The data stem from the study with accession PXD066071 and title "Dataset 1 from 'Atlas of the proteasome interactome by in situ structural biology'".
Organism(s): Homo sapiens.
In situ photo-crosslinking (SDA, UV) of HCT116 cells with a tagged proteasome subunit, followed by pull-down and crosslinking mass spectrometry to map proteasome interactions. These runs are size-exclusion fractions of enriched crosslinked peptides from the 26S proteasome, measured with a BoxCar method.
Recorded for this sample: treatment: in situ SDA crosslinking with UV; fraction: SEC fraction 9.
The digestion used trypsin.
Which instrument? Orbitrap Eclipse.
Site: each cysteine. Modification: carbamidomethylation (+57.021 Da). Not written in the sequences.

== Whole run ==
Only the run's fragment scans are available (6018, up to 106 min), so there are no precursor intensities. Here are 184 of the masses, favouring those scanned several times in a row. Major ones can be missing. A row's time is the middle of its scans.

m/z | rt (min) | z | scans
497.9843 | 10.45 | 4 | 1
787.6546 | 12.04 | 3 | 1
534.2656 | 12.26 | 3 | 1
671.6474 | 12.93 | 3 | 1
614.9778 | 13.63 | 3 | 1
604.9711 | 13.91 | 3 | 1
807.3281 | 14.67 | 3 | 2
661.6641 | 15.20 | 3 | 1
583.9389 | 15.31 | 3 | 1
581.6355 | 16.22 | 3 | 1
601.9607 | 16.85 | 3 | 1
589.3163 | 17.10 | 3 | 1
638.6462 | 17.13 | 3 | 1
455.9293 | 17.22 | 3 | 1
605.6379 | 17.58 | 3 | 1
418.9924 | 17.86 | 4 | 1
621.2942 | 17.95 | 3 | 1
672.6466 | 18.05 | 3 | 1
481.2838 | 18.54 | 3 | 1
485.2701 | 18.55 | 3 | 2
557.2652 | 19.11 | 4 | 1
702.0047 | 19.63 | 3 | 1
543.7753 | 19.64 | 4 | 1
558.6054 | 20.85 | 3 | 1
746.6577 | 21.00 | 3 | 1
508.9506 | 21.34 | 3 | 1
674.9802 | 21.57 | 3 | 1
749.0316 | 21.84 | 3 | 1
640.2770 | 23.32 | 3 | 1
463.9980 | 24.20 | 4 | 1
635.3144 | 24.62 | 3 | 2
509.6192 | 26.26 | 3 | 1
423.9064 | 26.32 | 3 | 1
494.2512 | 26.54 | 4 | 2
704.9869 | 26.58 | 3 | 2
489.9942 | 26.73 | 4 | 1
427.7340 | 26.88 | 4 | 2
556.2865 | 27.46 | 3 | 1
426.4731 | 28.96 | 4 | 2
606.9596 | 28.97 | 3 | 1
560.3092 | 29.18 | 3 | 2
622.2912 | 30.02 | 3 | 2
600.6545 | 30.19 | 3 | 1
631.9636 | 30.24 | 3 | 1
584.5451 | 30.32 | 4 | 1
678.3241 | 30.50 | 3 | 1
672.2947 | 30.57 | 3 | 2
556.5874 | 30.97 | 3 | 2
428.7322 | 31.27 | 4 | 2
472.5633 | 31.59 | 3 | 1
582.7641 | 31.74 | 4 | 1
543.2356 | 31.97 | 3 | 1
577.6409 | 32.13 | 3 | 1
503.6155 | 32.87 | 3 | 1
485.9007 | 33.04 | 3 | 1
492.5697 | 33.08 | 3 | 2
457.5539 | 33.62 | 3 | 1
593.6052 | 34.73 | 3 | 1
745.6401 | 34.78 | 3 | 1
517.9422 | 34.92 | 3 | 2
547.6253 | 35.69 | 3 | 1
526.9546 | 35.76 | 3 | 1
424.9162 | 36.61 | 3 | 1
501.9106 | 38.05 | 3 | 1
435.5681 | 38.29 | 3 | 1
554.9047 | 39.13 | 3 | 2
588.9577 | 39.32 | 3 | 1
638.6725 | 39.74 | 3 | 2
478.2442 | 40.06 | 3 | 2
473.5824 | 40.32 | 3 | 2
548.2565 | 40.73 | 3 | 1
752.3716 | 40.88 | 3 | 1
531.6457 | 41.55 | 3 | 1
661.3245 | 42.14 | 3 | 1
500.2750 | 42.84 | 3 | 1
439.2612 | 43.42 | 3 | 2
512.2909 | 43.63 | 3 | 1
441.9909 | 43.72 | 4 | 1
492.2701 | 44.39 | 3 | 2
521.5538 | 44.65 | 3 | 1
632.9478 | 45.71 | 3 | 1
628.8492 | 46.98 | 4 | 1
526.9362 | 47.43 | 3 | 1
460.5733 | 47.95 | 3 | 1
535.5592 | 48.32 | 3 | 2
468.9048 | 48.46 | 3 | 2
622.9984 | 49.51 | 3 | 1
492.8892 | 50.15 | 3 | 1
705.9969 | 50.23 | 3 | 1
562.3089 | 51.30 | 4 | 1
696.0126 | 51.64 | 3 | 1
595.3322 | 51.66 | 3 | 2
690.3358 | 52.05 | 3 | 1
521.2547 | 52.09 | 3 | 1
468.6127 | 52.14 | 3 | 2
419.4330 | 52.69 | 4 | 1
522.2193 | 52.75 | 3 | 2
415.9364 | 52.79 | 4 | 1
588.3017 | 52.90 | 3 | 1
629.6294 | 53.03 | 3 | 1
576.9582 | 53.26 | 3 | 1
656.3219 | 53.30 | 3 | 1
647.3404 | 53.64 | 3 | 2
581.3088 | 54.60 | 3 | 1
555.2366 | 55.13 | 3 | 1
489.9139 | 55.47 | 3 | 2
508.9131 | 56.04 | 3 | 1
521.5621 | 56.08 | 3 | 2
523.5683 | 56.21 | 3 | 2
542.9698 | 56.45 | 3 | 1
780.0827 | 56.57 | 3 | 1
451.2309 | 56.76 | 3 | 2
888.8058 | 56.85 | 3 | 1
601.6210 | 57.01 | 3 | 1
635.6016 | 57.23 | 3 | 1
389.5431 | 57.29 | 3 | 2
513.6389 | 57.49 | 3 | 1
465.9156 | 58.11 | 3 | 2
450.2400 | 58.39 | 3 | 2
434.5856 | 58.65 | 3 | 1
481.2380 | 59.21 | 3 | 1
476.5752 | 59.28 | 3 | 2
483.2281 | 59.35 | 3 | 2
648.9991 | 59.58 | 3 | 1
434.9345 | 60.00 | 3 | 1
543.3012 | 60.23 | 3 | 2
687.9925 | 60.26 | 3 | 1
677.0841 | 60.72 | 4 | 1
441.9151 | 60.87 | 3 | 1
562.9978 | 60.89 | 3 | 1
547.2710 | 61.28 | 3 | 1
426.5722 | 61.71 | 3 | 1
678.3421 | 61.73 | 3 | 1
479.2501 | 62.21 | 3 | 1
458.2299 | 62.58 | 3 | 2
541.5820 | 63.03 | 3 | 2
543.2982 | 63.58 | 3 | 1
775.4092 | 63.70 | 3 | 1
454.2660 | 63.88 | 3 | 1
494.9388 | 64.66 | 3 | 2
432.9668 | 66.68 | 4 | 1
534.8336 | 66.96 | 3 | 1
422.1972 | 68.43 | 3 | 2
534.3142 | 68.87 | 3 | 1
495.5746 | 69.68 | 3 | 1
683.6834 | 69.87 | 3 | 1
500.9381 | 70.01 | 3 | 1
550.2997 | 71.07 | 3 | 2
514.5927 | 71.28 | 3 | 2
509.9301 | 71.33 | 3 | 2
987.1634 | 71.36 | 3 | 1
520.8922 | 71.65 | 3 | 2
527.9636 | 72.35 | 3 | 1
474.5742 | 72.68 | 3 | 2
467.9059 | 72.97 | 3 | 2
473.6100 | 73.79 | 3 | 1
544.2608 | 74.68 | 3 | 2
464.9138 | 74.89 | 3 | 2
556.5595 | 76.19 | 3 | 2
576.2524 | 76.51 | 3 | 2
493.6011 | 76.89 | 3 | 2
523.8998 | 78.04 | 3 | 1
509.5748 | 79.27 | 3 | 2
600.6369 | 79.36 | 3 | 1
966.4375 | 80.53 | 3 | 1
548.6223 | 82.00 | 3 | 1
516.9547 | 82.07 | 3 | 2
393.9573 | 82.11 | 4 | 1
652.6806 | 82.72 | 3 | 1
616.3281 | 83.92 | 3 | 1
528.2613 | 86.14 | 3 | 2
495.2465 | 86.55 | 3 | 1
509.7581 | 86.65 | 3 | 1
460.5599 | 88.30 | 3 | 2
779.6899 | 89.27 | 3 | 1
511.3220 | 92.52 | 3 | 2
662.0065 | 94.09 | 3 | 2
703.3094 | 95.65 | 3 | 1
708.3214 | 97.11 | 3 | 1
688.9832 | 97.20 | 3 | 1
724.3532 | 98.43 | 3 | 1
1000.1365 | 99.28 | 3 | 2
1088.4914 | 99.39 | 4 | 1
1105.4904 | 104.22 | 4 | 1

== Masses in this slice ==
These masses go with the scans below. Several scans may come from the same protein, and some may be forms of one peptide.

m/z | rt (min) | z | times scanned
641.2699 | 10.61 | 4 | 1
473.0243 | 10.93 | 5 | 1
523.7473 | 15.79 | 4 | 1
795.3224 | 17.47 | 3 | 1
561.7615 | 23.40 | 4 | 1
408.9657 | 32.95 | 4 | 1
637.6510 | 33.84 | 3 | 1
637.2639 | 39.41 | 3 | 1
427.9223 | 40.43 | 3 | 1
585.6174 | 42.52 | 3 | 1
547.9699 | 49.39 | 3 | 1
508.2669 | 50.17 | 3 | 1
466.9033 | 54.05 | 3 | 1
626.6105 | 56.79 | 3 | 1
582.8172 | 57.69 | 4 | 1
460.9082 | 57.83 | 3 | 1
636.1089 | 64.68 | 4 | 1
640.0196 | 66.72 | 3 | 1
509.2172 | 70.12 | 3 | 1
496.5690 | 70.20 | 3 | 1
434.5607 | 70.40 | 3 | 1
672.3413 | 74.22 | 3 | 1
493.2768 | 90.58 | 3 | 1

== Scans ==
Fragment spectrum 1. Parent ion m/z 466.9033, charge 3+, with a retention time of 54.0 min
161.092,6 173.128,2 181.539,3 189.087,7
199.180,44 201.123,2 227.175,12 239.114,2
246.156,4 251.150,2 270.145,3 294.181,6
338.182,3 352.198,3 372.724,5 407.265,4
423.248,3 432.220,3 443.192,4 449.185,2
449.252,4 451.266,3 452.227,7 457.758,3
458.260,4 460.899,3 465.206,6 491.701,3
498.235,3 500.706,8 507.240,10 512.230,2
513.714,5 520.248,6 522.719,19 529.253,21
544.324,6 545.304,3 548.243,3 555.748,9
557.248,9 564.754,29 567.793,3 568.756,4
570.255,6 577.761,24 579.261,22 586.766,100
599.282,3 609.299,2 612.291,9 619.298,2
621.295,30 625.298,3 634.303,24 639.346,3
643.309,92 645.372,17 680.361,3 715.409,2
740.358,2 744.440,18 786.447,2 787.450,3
Matches:
1. LLDSSTVTHLFK with a calcium ion in place of two protons (+37.947 Da) (unlocalised) | 0.90
Protein: Proteasome subunit alpha type-6 (PSMA6, P60900)
Marked peaks: 586.766 -> y10(2+), 643.309 -> y11(2+), 199.180 -> a2, 634.303 -> y11-18(2+), 577.761 -> y10-18(2+), 744.440 -> y6, 645.372 -> y5, 227.175 -> b2, 189.087 -> internal ST, 544.324 -> y4, 161.092 -> internal ST-28, 294.181 -> y2, 372.724 -> y6(2+), 407.265 -> y3, 352.198 -> internal THL, 423.248 -> y7(2+), 457.758 -> y8-18(2+), 338.182 -> internal VTH, 451.266 -> internal VTHL, 460.899 -> p-18(3+), 239.114 -> internal TH, 173.128 -> internal TV-28, 251.150 -> internal HL, 201.123 -> internal TV

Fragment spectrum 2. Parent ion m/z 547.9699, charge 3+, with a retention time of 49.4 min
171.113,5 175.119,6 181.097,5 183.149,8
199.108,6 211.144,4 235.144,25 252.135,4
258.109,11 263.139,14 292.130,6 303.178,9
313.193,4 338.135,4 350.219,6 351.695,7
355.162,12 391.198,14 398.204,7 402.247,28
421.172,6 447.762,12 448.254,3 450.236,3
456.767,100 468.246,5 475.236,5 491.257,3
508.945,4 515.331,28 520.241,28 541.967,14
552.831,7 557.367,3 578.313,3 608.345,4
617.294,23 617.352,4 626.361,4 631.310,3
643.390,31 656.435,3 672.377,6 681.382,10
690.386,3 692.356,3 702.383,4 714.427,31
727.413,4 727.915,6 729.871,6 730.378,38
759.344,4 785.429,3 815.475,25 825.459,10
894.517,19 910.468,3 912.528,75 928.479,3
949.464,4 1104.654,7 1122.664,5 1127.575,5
Matches:
1. VYQEPIPTAQLVQR | 0.99
Protein: Proteasome subunit alpha type-2 (PSMA2, P25787)
Marked peaks: 456.767 -> y8(2+), 912.528 -> y8, 730.378 -> b6, 714.427 -> y6, 643.390 -> y5, 515.331 -> y4, 520.241 -> b4, 402.247 -> y3, 815.475 -> y7, 235.144 -> a2, 617.294 -> b5, 894.517 -> y8-18, 391.198 -> b3, 263.139 -> b2, 541.967 -> p-18(3+), 447.762 -> y8-18(2+), 355.162 -> internal QEP, 258.109 -> internal QE, 681.382 -> y12-18(2+), 303.178 -> y2, 183.149 -> internal PI-28, 552.831 -> y10-18(2+), 398.204 -> internal PTAQ, 1104.654 -> y10-18, 199.108 -> internal PT, 292.130 -> internal YQ, 421.172 -> internal YQE, 175.119 -> y1, 171.113 -> internal PT-28, 181.097 -> internal PT-18, 1122.664 -> y10, 1127.575 -> b10, 468.246 -> internal QEPI, 702.383 -> a6, 617.352 -> y11-18(2+), 211.144 -> internal PI, 626.361 -> y11(2+), 608.345 -> internal PIPTAQ, 448.254 -> y8-17(2+), 928.479 -> b8, 910.468 -> b8-18, 690.386 -> y12(2+)

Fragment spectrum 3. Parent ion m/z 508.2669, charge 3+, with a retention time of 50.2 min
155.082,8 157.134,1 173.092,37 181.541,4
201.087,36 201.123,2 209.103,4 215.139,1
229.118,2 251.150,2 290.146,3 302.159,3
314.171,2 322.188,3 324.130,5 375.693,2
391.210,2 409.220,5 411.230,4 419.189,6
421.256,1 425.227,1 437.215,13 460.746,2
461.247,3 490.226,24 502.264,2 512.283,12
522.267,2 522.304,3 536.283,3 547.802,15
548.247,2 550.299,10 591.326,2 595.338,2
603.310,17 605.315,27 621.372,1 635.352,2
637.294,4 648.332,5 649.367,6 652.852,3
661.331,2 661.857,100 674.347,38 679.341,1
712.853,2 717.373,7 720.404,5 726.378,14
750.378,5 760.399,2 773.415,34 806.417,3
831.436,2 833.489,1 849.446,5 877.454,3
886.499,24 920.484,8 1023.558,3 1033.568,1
Matches:
1. AEIDAHLVALAERD | 0.99
Protein: Proteasome subunit alpha type-6 (PSMA6, P60900)
Marked peaks: 661.857 -> y12(2+), 674.347 -> y6, 173.092 -> a2, 201.087 -> b2, 773.415 -> y7, 605.315 -> y11(2+), 490.226 -> y4, 886.499 -> y8, 603.310 -> y5, 547.802 -> y10(2+), 726.378 -> y13(2+), 437.215 -> internal IDAH, 512.283 -> y9(2+), 920.484 -> b9, 717.373 -> y13-18(2+), 419.189 -> y3, 750.378 -> b7, 324.130 -> internal DAH, 849.446 -> b8, 209.103 -> internal AH, 637.294 -> b6, 322.188 -> internal AHL, 1023.558 -> y9, 652.852 -> y12-18(2+), 290.146 -> y2, 302.159 -> y5(2+), 831.436 -> b8-18, 502.264 -> p-18(3+), 229.118 -> internal ID, 251.150 -> internal HL, 375.693 -> b7(2+), 460.746 -> b9(2+), 201.123 -> internal ID-28, 314.171 -> b3, 425.227 -> b8(2+), 1033.568 -> b10, 421.256 -> internal AHLV

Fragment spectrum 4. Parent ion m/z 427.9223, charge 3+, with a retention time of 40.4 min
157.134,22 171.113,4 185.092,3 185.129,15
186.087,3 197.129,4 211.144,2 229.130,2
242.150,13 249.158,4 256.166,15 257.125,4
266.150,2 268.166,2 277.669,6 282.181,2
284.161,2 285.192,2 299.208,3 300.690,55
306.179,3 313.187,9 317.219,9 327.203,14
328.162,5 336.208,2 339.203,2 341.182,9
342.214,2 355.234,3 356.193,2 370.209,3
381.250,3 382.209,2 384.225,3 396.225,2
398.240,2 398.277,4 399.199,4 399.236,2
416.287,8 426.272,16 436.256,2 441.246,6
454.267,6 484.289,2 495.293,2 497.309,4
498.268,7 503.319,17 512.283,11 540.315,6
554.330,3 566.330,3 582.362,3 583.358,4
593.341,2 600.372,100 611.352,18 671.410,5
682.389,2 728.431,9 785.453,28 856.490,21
Matches:
1. ALAAVAGGAPSVGIK | 0.99
Protein: Proteasome subunit alpha type-2 (PSMA2, P25787)
Marked peaks: 600.372 -> y6, 300.690 -> y6(2+), 785.453 -> y9, 157.134 -> a2, 856.490 -> y10, 611.352 -> b8, 503.319 -> y5, 426.272 -> b5, 256.166 -> b3, 185.129 -> b2, 327.203 -> b4, 242.150 -> internal AAV, 313.187 -> internal AAVA, 728.431 -> y8, 317.219 -> y3, 341.182 -> internal PSVG, 416.287 -> y4, 540.315 -> y13-18(2+), 454.267 -> internal PSVGI, 671.410 -> y7, 583.358 -> a8, 171.113 -> internal AV, 398.277 -> y4-18, 257.125 -> internal AGGA, 497.309 -> b6, 582.362 -> y6-18, 186.087 -> internal AGG, 554.330 -> b7, 299.208 -> y3-18, 384.225 -> y9-18(2+), 185.092 -> internal PS, 355.234 -> internal LAAV, 284.161 -> internal PSV, 593.341 -> b8-18, 266.150 -> internal PSV-18, 336.208 -> y7(2+), 682.389 -> b9

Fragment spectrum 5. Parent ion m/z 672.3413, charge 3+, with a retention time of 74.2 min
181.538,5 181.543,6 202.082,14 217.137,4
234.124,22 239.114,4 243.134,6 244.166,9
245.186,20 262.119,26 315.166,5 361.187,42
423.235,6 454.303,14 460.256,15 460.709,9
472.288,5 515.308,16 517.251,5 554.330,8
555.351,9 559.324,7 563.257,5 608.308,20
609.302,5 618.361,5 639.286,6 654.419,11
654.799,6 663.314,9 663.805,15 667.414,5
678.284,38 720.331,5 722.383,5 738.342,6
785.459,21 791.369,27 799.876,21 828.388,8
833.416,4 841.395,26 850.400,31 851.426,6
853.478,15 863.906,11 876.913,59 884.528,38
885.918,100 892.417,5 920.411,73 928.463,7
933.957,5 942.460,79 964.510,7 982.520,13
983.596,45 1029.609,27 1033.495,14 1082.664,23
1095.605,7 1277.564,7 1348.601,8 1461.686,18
Matches:
1. RYNEDLELEDAIHTAIL | 0.99
Protein: Proteasome subunit alpha type-2 (PSMA2, P25787)
Marked peaks: 885.918 -> b15(2+), 942.460 -> b16(2+), 920.411 -> b7, 876.913 -> b15-18(2+), 678.284 -> b5, 850.400 -> b14(2+), 791.369 -> b6, 841.395 -> b14-18(2+), 799.876 -> b13(2+), 245.186 -> y2, 1461.686 -> b12, 853.478 -> y8, 1033.495 -> b8, 982.520 -> y9, 460.709 -> b7(2+), 554.330 -> y5, 1348.601 -> b11, 1095.605 -> y10, 964.510 -> y9-18, 1277.564 -> b10, 243.134 -> internal LE, 423.235 -> internal AIHT, 639.286 -> b10(2+), 517.251 -> b8(2+), 667.414 -> y6, 892.417 -> a7, 563.257 -> b4, 239.114 -> internal HT

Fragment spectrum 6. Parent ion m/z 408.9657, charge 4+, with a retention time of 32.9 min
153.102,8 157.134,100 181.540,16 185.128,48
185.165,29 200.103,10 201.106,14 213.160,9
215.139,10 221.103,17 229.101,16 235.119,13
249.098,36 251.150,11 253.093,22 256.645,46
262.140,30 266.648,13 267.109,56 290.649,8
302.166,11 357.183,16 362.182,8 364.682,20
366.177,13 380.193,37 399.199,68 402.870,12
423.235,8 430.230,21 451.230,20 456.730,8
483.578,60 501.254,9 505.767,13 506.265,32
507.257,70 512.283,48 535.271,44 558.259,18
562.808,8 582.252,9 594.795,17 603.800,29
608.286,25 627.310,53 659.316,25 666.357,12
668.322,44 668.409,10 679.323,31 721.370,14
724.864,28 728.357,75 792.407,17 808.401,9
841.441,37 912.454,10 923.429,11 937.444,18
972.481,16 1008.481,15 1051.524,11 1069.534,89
Matches:
1. IALEHPMLTDIHDK | 0.99
Protein: Muskelin (MKLN1, Q9UL63)
Marked peaks: 157.134 -> a2, 1069.534 -> y9, 728.357 -> y6, 507.257 -> y13(3+), 399.199 -> y3, 483.578 -> y12(3+), 267.109 -> internal EH, 627.310 -> y5, 185.128 -> b2, 512.283 -> y4, 256.645 -> y4(2+), 535.271 -> y9(2+), 668.322 -> y11(2+), 380.193 -> internal LEH, 841.441 -> y7, 249.098 -> internal EH-18, 262.140 -> y2, 603.800 -> y10(2+), 724.864 -> y12(2+), 659.316 -> y11-18(2+), 253.093 -> internal HD, 451.230 -> internal ALEH, 364.682 -> y6(2+), 558.259 -> internal PMLTD, 792.407 -> b7, 594.795 -> y10-18(2+), 229.101 -> internal PM, 357.183 -> y9(3+), 972.481 -> y8, 201.106 -> internal PM-28, 366.177 -> internal DIH, 235.119 -> internal HP, 402.870 -> y10(3+), 251.150 -> internal IH, 1051.524 -> y9-18, 215.139 -> internal LT, 200.103 -> y3(2+), 362.182 -> internal LEH-18

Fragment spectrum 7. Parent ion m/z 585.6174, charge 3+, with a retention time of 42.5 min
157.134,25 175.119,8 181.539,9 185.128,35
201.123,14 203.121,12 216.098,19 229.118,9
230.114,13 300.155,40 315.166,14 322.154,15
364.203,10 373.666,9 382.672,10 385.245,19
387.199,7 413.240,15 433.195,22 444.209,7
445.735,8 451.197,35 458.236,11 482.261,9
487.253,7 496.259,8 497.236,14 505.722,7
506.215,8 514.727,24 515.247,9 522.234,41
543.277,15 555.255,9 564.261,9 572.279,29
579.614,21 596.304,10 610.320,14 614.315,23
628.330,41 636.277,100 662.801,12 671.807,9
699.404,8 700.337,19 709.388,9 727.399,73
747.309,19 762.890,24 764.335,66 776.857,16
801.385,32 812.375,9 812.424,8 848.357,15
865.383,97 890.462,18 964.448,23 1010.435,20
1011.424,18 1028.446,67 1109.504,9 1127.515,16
Matches:
1. IADISQVYTQNAEM[+15.9949]R | 0.99
Protein: Proteasome subunit alpha type-6 (PSMA6, P60900)
Marked peaks: 636.277 -> y5, 865.383 -> y7, 727.399 -> b7, 1028.446 -> y8, 764.335 -> y6, 522.234 -> y4, 628.330 -> b6, 300.155 -> b3, 185.128 -> b2, 451.197 -> y3, 801.385 -> y7-64, 572.279 -> y5-64, 157.134 -> a2, 514.727 -> y8(2+), 964.448 -> y8-64, 433.195 -> y7(2+), 579.614 -> p-18(3+), 1010.435 -> y8-18, 385.245 -> a4, 216.098 -> internal SQ, 700.337 -> y6-64, 747.309 -> y6-17, 890.462 -> b8, 1011.424 -> y8-17, 1127.515 -> y9, 776.857 -> y13-18(2+), 848.357 -> y7-17, 413.240 -> b4, 322.154 -> y2, 201.123 -> internal IS, 610.320 -> b6-18, 315.166 -> internal SQV, 230.114 -> internal TQ, 662.801 -> y11-18(2+), 458.236 -> y4-64, 382.672 -> y6(2+), 671.807 -> y11(2+), 555.255 -> y9-18(2+), 373.666 -> y6-18(2+), 812.375 -> y14-18(2+), 709.388 -> b7-18, 564.261 -> y9(2+), 1109.504 -> y9-18, 482.261 -> b5-18, 229.118 -> internal DI, 699.404 -> a7, 506.215 -> y8-17(2+), 175.119 -> y1, 387.199 -> y3-64, 444.209 -> internal DISQ, 505.722 -> y8-18(2+)

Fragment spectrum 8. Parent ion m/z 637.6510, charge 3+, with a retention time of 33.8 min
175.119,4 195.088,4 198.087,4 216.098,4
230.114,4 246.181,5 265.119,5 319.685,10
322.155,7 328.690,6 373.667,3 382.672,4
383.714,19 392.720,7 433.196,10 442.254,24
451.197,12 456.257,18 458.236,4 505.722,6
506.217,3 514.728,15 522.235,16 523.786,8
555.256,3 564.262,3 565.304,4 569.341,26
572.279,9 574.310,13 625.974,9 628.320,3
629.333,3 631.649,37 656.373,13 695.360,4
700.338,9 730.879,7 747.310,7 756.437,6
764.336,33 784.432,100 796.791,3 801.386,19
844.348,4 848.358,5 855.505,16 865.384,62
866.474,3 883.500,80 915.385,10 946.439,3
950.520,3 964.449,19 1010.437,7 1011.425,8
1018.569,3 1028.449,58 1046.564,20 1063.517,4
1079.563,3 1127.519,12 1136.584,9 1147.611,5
Compared with scan 7, this peptide measures about 156.10 Da heavier. Shared peaks include scan 7's y6, y6(2+), y7, y7(2+), y8, y8(2+), y9 and y9(2+). Shifted by that mass: that scan's b3 to 456.257 (b4 here), b4 to 569.341 (b5 here), b6 to 784.432 (b7 here), b7 to 883.500 (b8 here), b8 to 1046.564 (b9 here).
Matches:
1. RIADISQVYTQNAEM[+15.9949]R | 0.99
Protein: Proteasome subunit alpha type-6 (PSMA6, P60900)
Marked peaks: 784.432 -> b7, 883.500 -> b8, 865.384 -> y7, 1028.449 -> y8, 631.649 -> p-18(3+), 764.336 -> y6, 569.341 -> b5, 442.254 -> b8(2+), 1046.564 -> b9, 383.714 -> b7-18(2+), 964.449 -> y8-64, 801.386 -> y7-64, 456.257 -> b4, 855.505 -> a8, 522.235 -> y4, 514.728 -> y8(2+), 656.373 -> b6, 574.310 -> b10(2+), 1127.519 -> y9, 451.197 -> y3, 433.196 -> y7(2+), 319.685 -> b6-18(2+), 572.279 -> y5-64, 700.338 -> y6-64, 523.786 -> b9(2+), 1011.425 -> y8-17, 1010.437 -> y8-18, 730.879 -> b13(2+), 392.720 -> b7(2+), 322.155 -> y2, 747.310 -> y6-17, 505.722 -> y8-18(2+), 328.690 -> b6(2+), 756.437 -> a7, 848.358 -> y7-17, 1147.611 -> b10, 265.119 -> internal YT, 230.114 -> internal TQ, 695.360 -> b12(2+), 565.304 -> b10-18(2+), 382.672 -> y6(2+), 216.098 -> internal SQ, 1063.517 -> y9-64, 175.119 -> y1, 198.087 -> internal SQ-18, 458.236 -> y4-64, 555.256 -> y9-18(2+), 564.262 -> y9(2+), 629.333 -> b11-18(2+), 1018.569 -> a9, 866.474 -> b8-17, 373.667 -> y6-18(2+), 506.217 -> y8-17(2+)

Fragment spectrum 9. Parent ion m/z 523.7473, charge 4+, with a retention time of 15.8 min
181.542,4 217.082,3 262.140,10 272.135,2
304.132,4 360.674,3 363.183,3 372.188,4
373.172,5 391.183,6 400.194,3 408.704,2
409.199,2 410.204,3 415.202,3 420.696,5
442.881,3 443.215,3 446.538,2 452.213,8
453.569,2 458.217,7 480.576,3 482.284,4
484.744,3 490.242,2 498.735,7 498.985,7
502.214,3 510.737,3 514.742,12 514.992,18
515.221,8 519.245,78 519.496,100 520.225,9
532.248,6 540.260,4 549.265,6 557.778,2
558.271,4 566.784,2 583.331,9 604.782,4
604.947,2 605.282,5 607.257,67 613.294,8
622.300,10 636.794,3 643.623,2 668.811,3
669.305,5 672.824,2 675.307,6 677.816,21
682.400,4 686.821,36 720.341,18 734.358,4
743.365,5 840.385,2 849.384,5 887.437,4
Matches:
1. NIADLMTQAGVEELESEN[+0.9840]K | 0.30
2. NIADLMTQAGVEELSEEN[+0.9840]K | 0.05
The order of two neighbouring residues is in doubt.
Protein: Heat shock factor-binding protein 1 (HSBP1, O75506), if the peptide is right
Marked peaks under the best match: 519.496 -> p-17(4+), 519.245 -> p-18(4+), 607.257 -> y5, 720.341 -> y6, 262.140 -> y2, 391.183 -> y3, 373.172 -> y3-18, 849.384 -> y7, 304.132 -> y5(2+), 887.437 -> b8, 360.674 -> y6(2+), 217.082 -> internal ES

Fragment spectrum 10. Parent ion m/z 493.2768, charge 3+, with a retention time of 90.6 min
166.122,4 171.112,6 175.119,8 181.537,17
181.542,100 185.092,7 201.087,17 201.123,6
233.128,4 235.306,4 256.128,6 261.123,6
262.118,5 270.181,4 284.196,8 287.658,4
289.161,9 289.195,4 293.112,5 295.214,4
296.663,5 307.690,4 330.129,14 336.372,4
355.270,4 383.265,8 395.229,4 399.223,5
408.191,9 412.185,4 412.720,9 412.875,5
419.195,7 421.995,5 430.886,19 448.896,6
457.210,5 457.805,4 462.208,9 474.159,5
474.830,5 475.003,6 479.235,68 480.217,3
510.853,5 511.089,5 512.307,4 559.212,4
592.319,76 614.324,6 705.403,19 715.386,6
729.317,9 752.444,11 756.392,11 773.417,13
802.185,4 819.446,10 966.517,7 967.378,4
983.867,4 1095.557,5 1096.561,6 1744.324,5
Matches:
1. LGLVEFNILW[+3.9949]NR | 0.90
Protein: Calpain-1 catalytic subunit (CAPN1, P07384)
Marked peaks: 592.319 -> y4, 479.235 -> y3, 705.403 -> y5, 773.417 -> b7, 756.392 -> b7-17, 819.446 -> y6, 289.161 -> y2, 462.208 -> y3-17, 175.119 -> y1, 383.265 -> b4, 284.196 -> b3, 966.517 -> y7, 171.112 -> b2, 1096.561 -> y8 iso1, 262.118 -> internal FN, 1095.557 -> y8, 399.223 -> internal GLVE, 296.663 -> y4(2+), 355.270 -> a4, 270.181 -> internal GLV, 512.307 -> b5

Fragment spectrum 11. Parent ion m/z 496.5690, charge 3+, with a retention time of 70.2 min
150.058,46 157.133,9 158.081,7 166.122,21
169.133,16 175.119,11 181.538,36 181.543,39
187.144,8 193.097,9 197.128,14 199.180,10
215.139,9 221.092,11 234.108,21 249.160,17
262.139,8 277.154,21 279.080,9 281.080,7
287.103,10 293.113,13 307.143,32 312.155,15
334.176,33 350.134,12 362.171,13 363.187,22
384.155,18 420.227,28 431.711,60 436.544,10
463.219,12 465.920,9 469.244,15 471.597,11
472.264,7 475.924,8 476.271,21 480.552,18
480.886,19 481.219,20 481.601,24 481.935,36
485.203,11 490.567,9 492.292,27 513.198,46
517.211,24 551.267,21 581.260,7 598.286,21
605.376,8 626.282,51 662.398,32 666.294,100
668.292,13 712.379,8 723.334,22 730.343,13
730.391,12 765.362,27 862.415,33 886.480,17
Matches:
1. YGYEIPVDMLCK | 0.99
Protein: Proteasome subunit alpha type-6 (PSMA6, P60900)
Marked peaks: 666.294 -> y5, 431.711 -> y7(2+), 626.282 -> b5, 513.198 -> b4, 862.415 -> y7, 307.143 -> y2, 420.227 -> y3, 765.362 -> y6, 723.334 -> b6, 598.286 -> a5, 551.267 -> y4, 384.155 -> b3, 312.155 -> internal PVD, 463.219 -> internal GYEI, 350.134 -> internal GYE, 221.092 -> b2, 485.203 -> a4, 490.567 -> p-18(3+), 193.097 -> a2

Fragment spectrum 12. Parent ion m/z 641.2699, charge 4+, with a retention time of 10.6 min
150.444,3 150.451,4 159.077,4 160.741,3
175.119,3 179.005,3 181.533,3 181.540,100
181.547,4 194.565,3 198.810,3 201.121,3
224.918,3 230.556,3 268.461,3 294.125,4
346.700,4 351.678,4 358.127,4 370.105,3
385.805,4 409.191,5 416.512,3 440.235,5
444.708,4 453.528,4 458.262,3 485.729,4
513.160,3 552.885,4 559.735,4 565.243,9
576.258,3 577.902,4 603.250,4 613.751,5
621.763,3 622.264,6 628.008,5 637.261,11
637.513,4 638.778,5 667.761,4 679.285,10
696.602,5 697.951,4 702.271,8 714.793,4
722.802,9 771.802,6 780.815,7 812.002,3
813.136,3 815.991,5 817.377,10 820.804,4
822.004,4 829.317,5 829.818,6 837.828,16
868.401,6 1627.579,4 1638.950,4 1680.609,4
Matches:
1. VKTEPM[+15.9949]DADDSNNCTGQNEHQR | 0.99
Protein: Mediator of RNA polymerase II transcription subunit 7 (MED7, O43513)
Marked peaks: 837.828 -> y14(2+), 679.285 -> y11(2+), 817.377 -> b7, 565.243 -> y9(2+), 722.802 -> y12(2+), 702.271 -> y18(3+), 868.401 -> y7, 771.802 -> y13-17(2+), 622.264 -> y10(2+), 829.818 -> y14-17(2+) iso1, 440.235 -> y3, 613.751 -> y10-17(2+), 409.191 -> b7(2+), 829.317 -> y14-17(2+), 444.708 -> b8(2+), 351.678 -> b6(2+), 559.735 -> b10(2+), 603.250 -> b11(2+), 458.262 -> b4, 175.119 -> y1

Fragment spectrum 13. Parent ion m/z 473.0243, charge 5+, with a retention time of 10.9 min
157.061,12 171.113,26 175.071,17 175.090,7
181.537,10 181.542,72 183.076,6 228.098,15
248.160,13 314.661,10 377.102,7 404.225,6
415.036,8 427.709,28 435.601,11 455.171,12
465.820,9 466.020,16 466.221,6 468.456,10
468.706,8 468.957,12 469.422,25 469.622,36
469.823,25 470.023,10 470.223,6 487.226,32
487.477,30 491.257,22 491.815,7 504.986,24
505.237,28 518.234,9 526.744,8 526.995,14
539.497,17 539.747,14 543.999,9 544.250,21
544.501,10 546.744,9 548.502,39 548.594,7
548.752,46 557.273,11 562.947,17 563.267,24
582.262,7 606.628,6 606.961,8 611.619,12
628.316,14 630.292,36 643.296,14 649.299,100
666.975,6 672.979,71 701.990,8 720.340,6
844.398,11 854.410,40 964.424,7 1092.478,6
Matches:
1. GLSSAGGGSPHREDAQPEHSASAR | 0.90
Protein: Transcription factor IIIB 90 kDa subunit (BRF1, Q92994)
Marked peaks: 672.979 -> y20(3+), 854.410 -> y8, 630.292 -> y18(3+), 469.622 -> p-17(5+), 427.709 -> y8(2+), 171.113 -> b2, 469.422 -> p-18(5+), 469.823 -> p-17(5+) iso1, 563.267 -> y15(3+), 491.257 -> y5, 628.316 -> y6, 844.398 -> y15(2+), 314.661 -> y6(2+), 470.023 -> p-17(5+) iso2, 701.990 -> y21(3+), 470.223 -> p-17(5+) iso3, 404.225 -> y4

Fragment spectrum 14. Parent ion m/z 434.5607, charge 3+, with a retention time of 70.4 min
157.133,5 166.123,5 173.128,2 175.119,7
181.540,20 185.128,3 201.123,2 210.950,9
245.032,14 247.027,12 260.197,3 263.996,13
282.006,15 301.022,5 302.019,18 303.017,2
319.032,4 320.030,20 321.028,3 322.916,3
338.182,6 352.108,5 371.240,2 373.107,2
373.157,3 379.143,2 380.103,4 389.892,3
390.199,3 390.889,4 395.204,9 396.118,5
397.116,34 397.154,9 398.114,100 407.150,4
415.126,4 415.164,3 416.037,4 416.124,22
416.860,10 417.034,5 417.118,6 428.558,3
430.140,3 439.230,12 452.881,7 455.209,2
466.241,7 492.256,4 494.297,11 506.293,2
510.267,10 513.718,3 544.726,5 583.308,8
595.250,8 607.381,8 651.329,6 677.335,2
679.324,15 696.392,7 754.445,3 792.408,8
Matches:
1. LALDLEIATYR, carrying an aluminium ion in place of three protons (+23.958 Da) at an undetermined site | 0.40
Protein: Keratin, type II cytoskeletal 1 (KRT1, P04264) (or a close relative), a common contaminant, if the peptide is right
Marked peaks: 679.324 -> b6, 439.230 -> y3, 510.267 -> y4, 792.408 -> b7, 175.119 -> y1, 651.329 -> a6, 338.182 -> y2, 157.133 -> a2, 492.256 -> y4-18, 185.128 -> b2, 428.558 -> p-18(3+)

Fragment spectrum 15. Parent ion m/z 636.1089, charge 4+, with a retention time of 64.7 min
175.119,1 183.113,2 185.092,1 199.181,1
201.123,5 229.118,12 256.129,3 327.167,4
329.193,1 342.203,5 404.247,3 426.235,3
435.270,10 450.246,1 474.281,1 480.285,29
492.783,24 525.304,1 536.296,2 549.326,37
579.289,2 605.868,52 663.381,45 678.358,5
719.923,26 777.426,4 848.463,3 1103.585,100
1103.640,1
Matches:
1. TLISPRGMKLVEILQQPSLTM[+15.9949]VA | 0.60
Protein: Putative uncharacterized protein POPDC1-AS1 (POPDC1-AS1, Q5T3Y7), if the peptide is right
Marked peaks: 663.381 -> b12(2+), 549.326 -> b10(2+), 480.285 -> b13(3+), 719.923 -> b13(2+), 492.783 -> b9(2+), 229.118 -> internal VE, 201.123 -> internal IS, 342.203 -> internal LVE, 426.235 -> internal QPSL, 183.113 -> internal IS-18, 185.092 -> internal SP, 1103.640 -> b20(2+)

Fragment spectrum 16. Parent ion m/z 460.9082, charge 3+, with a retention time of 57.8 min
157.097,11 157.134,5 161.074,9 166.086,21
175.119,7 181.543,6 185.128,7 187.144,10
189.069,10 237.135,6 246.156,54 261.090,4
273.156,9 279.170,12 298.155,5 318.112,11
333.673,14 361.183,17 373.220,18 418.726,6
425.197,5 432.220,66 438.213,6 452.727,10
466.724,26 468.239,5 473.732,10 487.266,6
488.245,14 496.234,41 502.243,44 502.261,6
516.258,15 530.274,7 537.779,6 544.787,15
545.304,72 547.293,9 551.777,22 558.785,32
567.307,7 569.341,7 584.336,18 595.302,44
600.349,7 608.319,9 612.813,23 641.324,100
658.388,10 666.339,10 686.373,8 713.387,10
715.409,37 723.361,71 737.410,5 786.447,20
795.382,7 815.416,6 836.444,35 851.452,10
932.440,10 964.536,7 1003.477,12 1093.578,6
Matches:
1. VGMEINHLHALF | 0.99
Protein: SEC23-interacting protein (SEC23IP, Q9Y6Y8)
Marked peaks: 641.324 -> y11(2+), 612.813 -> y10(2+), 551.777 -> b10(2+), 166.086 -> y1, 516.258 -> b9(2+), 279.170 -> y2, 318.112 -> internal GME, 157.097 -> b2, 851.452 -> y7, 547.293 -> y9(2+), 608.319 -> b11(2+), 600.349 -> y5, 964.536 -> y8, 1093.578 -> y9, 487.266 -> y4, 737.410 -> y6

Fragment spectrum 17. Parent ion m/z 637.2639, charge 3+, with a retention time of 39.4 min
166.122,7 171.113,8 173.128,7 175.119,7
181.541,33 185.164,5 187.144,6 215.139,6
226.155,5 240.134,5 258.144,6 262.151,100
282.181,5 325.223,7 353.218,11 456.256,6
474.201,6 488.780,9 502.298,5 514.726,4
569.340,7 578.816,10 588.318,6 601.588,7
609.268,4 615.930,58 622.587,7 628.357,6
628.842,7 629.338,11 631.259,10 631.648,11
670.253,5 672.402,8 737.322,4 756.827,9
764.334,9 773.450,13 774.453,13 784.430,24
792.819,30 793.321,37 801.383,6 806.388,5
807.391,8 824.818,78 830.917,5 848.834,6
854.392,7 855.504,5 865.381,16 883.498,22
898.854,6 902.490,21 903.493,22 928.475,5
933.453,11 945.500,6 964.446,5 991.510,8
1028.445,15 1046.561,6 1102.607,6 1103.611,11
Matches:
1. ITENIGCVM[+15.9949]TGMTADSR and a calcium ion in place of two protons (+37.947 Da), position not fixed by the fragments | 0.20
2. ITENIGCVMTGM[+15.9949]TADSR with a calcium ion in place of two protons (+37.947 Da); the site is not settled | 0.15
These differ only in where the modification sits.
Protein: Proteasome subunit alpha type-6 (PSMA6, P60900), if the peptide is right
Marked peaks under the best match: 262.151 -> y2, 615.930 -> p-64(3+), 631.259 -> p-18(3+), 175.119 -> y1, 187.144 -> a2, 215.139 -> b2, 898.854 -> y16(2+)

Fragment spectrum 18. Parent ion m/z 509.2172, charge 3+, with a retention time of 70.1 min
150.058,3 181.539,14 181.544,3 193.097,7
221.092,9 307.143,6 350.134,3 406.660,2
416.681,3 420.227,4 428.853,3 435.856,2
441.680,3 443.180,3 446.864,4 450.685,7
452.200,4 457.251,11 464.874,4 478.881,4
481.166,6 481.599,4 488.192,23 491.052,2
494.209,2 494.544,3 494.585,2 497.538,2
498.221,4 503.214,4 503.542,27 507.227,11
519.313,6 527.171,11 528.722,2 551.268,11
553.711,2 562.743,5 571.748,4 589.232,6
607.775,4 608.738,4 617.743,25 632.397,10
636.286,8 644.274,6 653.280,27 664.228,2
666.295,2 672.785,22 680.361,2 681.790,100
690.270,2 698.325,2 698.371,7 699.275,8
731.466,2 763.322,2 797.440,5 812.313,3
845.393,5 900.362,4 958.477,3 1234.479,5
Compared with scan 11, this peptide measures about 37.94 Da heavier. The peaks in common include scan 11's b2, y2, y3 and y4. Shifted by that mass, divided by the ion's charge: that scan's y7 to 900.362, y7(2+) to 450.685.
Matches:
1. YGYEIPVDMLCK and a calcium ion in place of two protons (+37.947 Da), position not fixed by the fragments | 0.90
Protein: Proteasome subunit alpha type-6 (PSMA6, P60900)
Marked peaks: 681.790 -> y11(2+), 653.280 -> y10(2+), 503.542 -> p-17(3+), 672.785 -> y11-18(2+), 507.227 -> y8(2+), 551.268 -> y4, 221.092 -> b2, 450.685 -> y7(2+), 193.097 -> a2, 644.274 -> y10-18(2+), 307.143 -> y2, 562.743 -> y9-18(2+), 420.227 -> y3, 503.214 -> p-18(3+), 571.748 -> y9(2+), 900.362 -> y7, 498.221 -> y8-18(2+), 350.134 -> internal GYE, 441.680 -> y7-18(2+), 435.856 -> y10(3+), 763.322 -> p(2+)

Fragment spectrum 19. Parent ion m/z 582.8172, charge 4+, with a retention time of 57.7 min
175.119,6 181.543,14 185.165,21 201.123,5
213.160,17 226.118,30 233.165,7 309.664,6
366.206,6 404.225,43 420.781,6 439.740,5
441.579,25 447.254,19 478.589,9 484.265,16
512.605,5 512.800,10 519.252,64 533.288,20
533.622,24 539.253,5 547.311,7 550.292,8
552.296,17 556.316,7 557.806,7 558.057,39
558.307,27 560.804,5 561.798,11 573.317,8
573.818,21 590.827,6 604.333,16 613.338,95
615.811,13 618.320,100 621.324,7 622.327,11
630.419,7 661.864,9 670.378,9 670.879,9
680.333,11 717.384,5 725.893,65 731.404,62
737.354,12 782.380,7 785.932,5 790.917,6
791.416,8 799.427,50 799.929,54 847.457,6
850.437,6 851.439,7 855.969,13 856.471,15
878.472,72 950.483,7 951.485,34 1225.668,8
Matches:
1. WKRPTELLSNPQFIVDGATR | 0.99
Protein: Calpain-1 catalytic subunit (CAPN1, P07384)
Marked peaks: 618.320 -> y6, 613.338 -> b10(2+), 878.472 -> y8, 725.893 -> b12(2+), 519.252 -> y5, 731.404 -> y7, 799.929 -> b13(2+) iso1, 799.427 -> b13(2+), 404.225 -> y4, 226.118 -> internal PQ, 441.579 -> b11(3+), 533.622 -> b13(3+) iso1, 185.165 -> internal IV-28, 533.288 -> b13(3+), 447.254 -> b7-18(2+), 552.296 -> y10(2+), 213.160 -> internal IV, 484.265 -> b12(3+), 604.333 -> b10-18(2+), 856.471 -> b14(2+) iso1, 855.969 -> b14(2+), 512.800 -> b8(2+), 661.864 -> b11(2+), 791.416 -> b13-17(2+) iso1, 1225.668 -> b10, 556.316 -> b9(2+), 547.311 -> b9-18(2+), 790.917 -> b13-17(2+), 175.119 -> y1, 309.664 -> y6(2+), 847.457 -> b14-17(2+), 366.206 -> y7(2+), 717.384 -> b12-17(2+), 201.123 -> internal LS, 439.740 -> y8(2+)

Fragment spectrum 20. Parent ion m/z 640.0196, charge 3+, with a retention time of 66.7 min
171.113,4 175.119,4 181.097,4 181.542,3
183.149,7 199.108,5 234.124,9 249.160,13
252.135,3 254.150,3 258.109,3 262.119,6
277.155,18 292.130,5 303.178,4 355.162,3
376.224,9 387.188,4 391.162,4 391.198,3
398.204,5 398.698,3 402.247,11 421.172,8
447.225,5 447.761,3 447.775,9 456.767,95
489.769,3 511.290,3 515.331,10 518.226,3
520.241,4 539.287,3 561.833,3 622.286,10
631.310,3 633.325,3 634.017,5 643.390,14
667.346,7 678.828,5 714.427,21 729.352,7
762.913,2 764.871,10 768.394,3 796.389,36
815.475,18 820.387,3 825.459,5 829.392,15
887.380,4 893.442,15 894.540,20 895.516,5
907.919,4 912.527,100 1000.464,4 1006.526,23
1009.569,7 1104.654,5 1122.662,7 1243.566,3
Compared with scan 2, this peptide measures about 276.15 Da heavier. Shared peaks include that scan's y3, y4, y5, y6, y7, y8, y8(2+) and y10. Shifted by that mass: that scan's b2 to 539.287 (b4 here), b3 to 667.346 (b5 here), b4 to 796.389 (b6 here), b5 to 893.442 (b7 here), b6 to 1006.526 (b8 here).
Matches:
1. YLVYQEPIPTAQLVQR | 0.99
Protein: Proteasome subunit alpha type-2 (PSMA2, P25787)
Marked peaks: 912.527 -> y8, 456.767 -> y8(2+), 796.389 -> b6, 1006.526 -> b8, 714.427 -> y6, 815.475 -> y7, 277.155 -> b2, 893.442 -> b7, 643.390 -> y5, 249.160 -> a2, 402.247 -> y3, 515.331 -> y4, 376.224 -> b3, 421.172 -> internal YQE, 1122.662 -> y10, 667.346 -> b5, 199.108 -> internal PT, 292.130 -> internal YQ, 1104.654 -> y10-18, 398.204 -> internal PTAQ, 634.017 -> p-18(3+), 175.119 -> y1, 171.113 -> internal PT-28, 303.178 -> y2, 520.241 -> internal VYQE, 181.097 -> internal PT-18, 355.162 -> internal QEP, 258.109 -> internal QE, 447.761 -> y8-18(2+), 391.198 -> internal VYQ, 768.394 -> a6, 511.290 -> a4, 518.226 -> internal YQEP, 539.287 -> b4, 561.833 -> y10(2+), 762.913 -> y13-18(2+)

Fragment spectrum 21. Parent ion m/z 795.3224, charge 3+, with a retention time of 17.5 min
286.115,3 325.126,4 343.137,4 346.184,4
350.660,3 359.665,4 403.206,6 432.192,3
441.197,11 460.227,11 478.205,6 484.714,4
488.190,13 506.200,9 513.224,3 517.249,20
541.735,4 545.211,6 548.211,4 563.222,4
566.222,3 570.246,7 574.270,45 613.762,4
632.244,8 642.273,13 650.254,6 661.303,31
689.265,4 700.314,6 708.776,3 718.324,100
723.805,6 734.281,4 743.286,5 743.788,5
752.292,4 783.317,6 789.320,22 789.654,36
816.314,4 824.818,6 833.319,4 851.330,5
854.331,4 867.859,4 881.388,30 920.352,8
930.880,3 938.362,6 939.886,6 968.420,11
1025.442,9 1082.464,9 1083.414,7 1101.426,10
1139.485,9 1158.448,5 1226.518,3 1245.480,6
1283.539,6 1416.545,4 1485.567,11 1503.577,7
Matches:
1. GGGGGGYGSGGSSYGSGGGSYGSGGGGGGGR | 0.99
Protein: Keratin, type II cytoskeletal 1 (KRT1, P04264) (or a close relative), a common contaminant
Marked peaks: 718.324 -> y10, 574.270 -> y8, 789.654 -> p-17(3+), 661.303 -> y9, 881.388 -> y11, 789.320 -> p-18(3+), 517.249 -> y7, 488.190 -> b7-18, 642.273 -> y17(2+), 441.197 -> y11(2+), 968.420 -> y12, 1485.567 -> b20-18, 460.227 -> y6, 1101.426 -> b14, 1139.485 -> y15, 506.200 -> b7, 1082.464 -> y14, 1025.442 -> y13, 632.244 -> b9-18, 920.352 -> b13-18, 1503.577 -> b20, 570.246 -> y15(2+), 1083.414 -> b14-18, 403.206 -> y5, 938.362 -> b13, 478.205 -> a7, 650.254 -> b9, 1245.480 -> b16, 723.805 -> y18(2+), 1283.539 -> y17, 939.886 -> y24(2+), 545.211 -> b8-18, 700.314 -> y10-18, 851.330 -> b12, 1158.448 -> b15, 833.319 -> b12-18, 867.859 -> y22(2+), 484.714 -> y12(2+), 359.665 -> y10(2+), 346.184 -> y4, 613.762 -> y16(2+), 343.137 -> b6, 563.222 -> b8, 541.735 -> y14(2+), 325.126 -> b6-18, 1416.545 -> b19, 689.265 -> b10-18, 350.660 -> y10-18(2+), 930.880 -> y24-18(2+), 286.115 -> b5, 1226.518 -> y16, 513.224 -> y13(2+), 432.192 -> y11-18(2+)

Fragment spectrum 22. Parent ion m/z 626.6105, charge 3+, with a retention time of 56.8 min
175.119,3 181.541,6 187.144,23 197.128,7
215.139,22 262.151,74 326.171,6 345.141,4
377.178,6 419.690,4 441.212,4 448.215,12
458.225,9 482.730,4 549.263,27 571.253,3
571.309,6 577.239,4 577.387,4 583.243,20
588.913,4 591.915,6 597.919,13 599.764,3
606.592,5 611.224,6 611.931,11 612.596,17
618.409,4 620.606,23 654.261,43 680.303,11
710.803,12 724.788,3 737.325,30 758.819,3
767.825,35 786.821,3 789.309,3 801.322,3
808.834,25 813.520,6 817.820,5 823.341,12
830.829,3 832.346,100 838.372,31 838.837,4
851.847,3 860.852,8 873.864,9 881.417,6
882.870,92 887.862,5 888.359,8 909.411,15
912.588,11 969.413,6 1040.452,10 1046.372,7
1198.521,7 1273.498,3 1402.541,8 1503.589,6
Matches: no confident match

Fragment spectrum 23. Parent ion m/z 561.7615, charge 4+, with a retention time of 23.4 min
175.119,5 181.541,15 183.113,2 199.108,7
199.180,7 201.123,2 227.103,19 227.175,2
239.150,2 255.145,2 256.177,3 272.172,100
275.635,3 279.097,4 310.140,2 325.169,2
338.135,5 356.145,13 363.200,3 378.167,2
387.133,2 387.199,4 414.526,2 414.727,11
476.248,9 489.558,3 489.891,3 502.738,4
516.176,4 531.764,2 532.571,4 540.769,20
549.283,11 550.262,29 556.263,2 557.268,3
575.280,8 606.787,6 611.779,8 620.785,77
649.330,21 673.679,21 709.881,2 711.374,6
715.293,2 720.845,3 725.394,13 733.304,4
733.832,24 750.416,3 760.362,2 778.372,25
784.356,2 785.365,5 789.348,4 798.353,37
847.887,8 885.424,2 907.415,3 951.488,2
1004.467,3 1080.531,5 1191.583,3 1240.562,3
Matches:
1. VRKPEDPEECPEEVYDPR | 0.99
Protein: PSME3-interacting protein (PSME3IP1, Q9GZU8)
Marked peaks: 272.172 -> y2, 620.785 -> b10(2+), 798.353 -> b13(2+), 550.262 -> y4, 778.372 -> y6, 733.832 -> b12(2+), 649.330 -> y5, 540.769 -> b9(2+), 227.103 -> internal PE, 356.145 -> internal PEE, 725.394 -> b6, 476.248 -> b8(2+), 611.779 -> b10-18(2+), 847.887 -> b14(2+), 199.108 -> internal PE-28, 1080.531 -> b9, 175.119 -> y1, 338.135 -> internal PEE-18, 502.738 -> y8(2+), 789.348 -> b13-18(2+), 516.176 -> internal PEEC, 387.199 -> y3, 532.571 -> b13(3+), 279.097 -> internal YD, 733.304 -> internal PEEVYD, 489.891 -> b12(3+) iso1, 489.558 -> b12(3+), 1240.562 -> b10, 1004.467 -> y8, 907.415 -> y7, 275.635 -> y4(2+), 363.200 -> b6(2+), 256.177 -> b2, 255.145 -> y2-17, 760.362 -> y6-18, 531.764 -> b9-18(2+), 325.169 -> y5(2+), 239.150 -> b2-17, 951.488 -> b8, 387.133 -> internal ECP, 378.167 -> internal VYD

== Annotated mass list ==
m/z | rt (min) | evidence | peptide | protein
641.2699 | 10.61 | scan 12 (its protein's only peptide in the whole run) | VKTEPM[+15.9949]DADDSNNCTGQNEHQR | MED7 (rests on one peptide)
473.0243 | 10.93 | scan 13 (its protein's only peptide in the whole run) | GLSSAGGGSPHREDAQPEHSASAR | BRF1 (rests on one peptide)
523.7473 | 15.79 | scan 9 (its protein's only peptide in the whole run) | NIADLMTQAGVEELESEN[+0.9840]K (only a guess) | HSBP1, if the peptide is right (rests on one peptide)
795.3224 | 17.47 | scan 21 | GGGGGGYGSGGSSYGSGGGSYGSGGGGGGGR | KRT1 (or a close relative), a contaminant
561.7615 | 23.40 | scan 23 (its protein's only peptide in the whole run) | VRKPEDPEECPEEVYDPR | PSME3IP1 (rests on one peptide)
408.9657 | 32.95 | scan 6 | IALEHPMLTDIHDK | MKLN1
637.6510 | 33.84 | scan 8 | RIADISQVYTQNAEM[+15.9949]R | PSMA6
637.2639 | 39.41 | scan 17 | ITENIGCVM[+15.9949]TGMTADSR + a calcium ion in place of two protons (+37.947 Da) (site open) (only a guess) | PSMA6, if the peptide is right
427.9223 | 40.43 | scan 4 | ALAAVAGGAPSVGIK | PSMA2
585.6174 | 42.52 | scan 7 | IADISQVYTQNAEM[+15.9949]R | PSMA6
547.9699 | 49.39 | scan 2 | VYQEPIPTAQLVQR | PSMA2
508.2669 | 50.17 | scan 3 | AEIDAHLVALAERD | PSMA6
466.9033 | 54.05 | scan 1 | LLDSSTVTHLFK and a calcium ion in place of two protons (+37.947 Da), position not fixed by the fragments | PSMA6
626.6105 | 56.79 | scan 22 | unassigned | -
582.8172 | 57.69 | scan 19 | WKRPTELLSNPQFIVDGATR | CAPN1
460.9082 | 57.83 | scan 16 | VGMEINHLHALF | SEC23IP
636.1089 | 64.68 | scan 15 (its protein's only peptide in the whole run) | TLISPRGMKLVEILQQPSLTM[+15.9949]VA (uncertain) | POPDC1-AS1, if the peptide is right (rests on one peptide)
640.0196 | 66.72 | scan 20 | YLVYQEPIPTAQLVQR | PSMA2
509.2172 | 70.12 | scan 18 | YGYEIPVDMLCK + a calcium ion in place of two protons (+37.947 Da) (site open) | PSMA6
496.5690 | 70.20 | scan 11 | YGYEIPVDMLCK | PSMA6
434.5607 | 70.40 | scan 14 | LALDLEIATYR with an aluminium ion in place of three protons (+23.958 Da); the site is not settled (only a guess) | KRT1 (or a close relative), a contaminant, if the peptide is right
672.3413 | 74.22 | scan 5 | RYNEDLELEDAIHTAIL | PSMA2
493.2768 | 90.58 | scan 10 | LGLVEFNILW[+3.9949]NR | CAPN1

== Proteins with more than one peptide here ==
- Scans 1, 3, 7, 8, 11 and 18: 5 peptides of Proteasome subunit alpha type-6 (PSMA6, P60900). These scans cover residues 60-71, 105-132 and 233-246 of its 246 residues. Scan 17 may belong here too.
- Scans 2, 4, 5 and 20: 4 peptides of Proteasome subunit alpha type-2 (PSMA2, P25787). These scans cover residues 25-39, 98-113 and 177-193 of its 234 residues.
- Scans 10 and 19: 2 peptides of Calpain-1 catalytic subunit (CAPN1, P07384). These scans cover residues 85-104 and 605-616 of its 714 residues.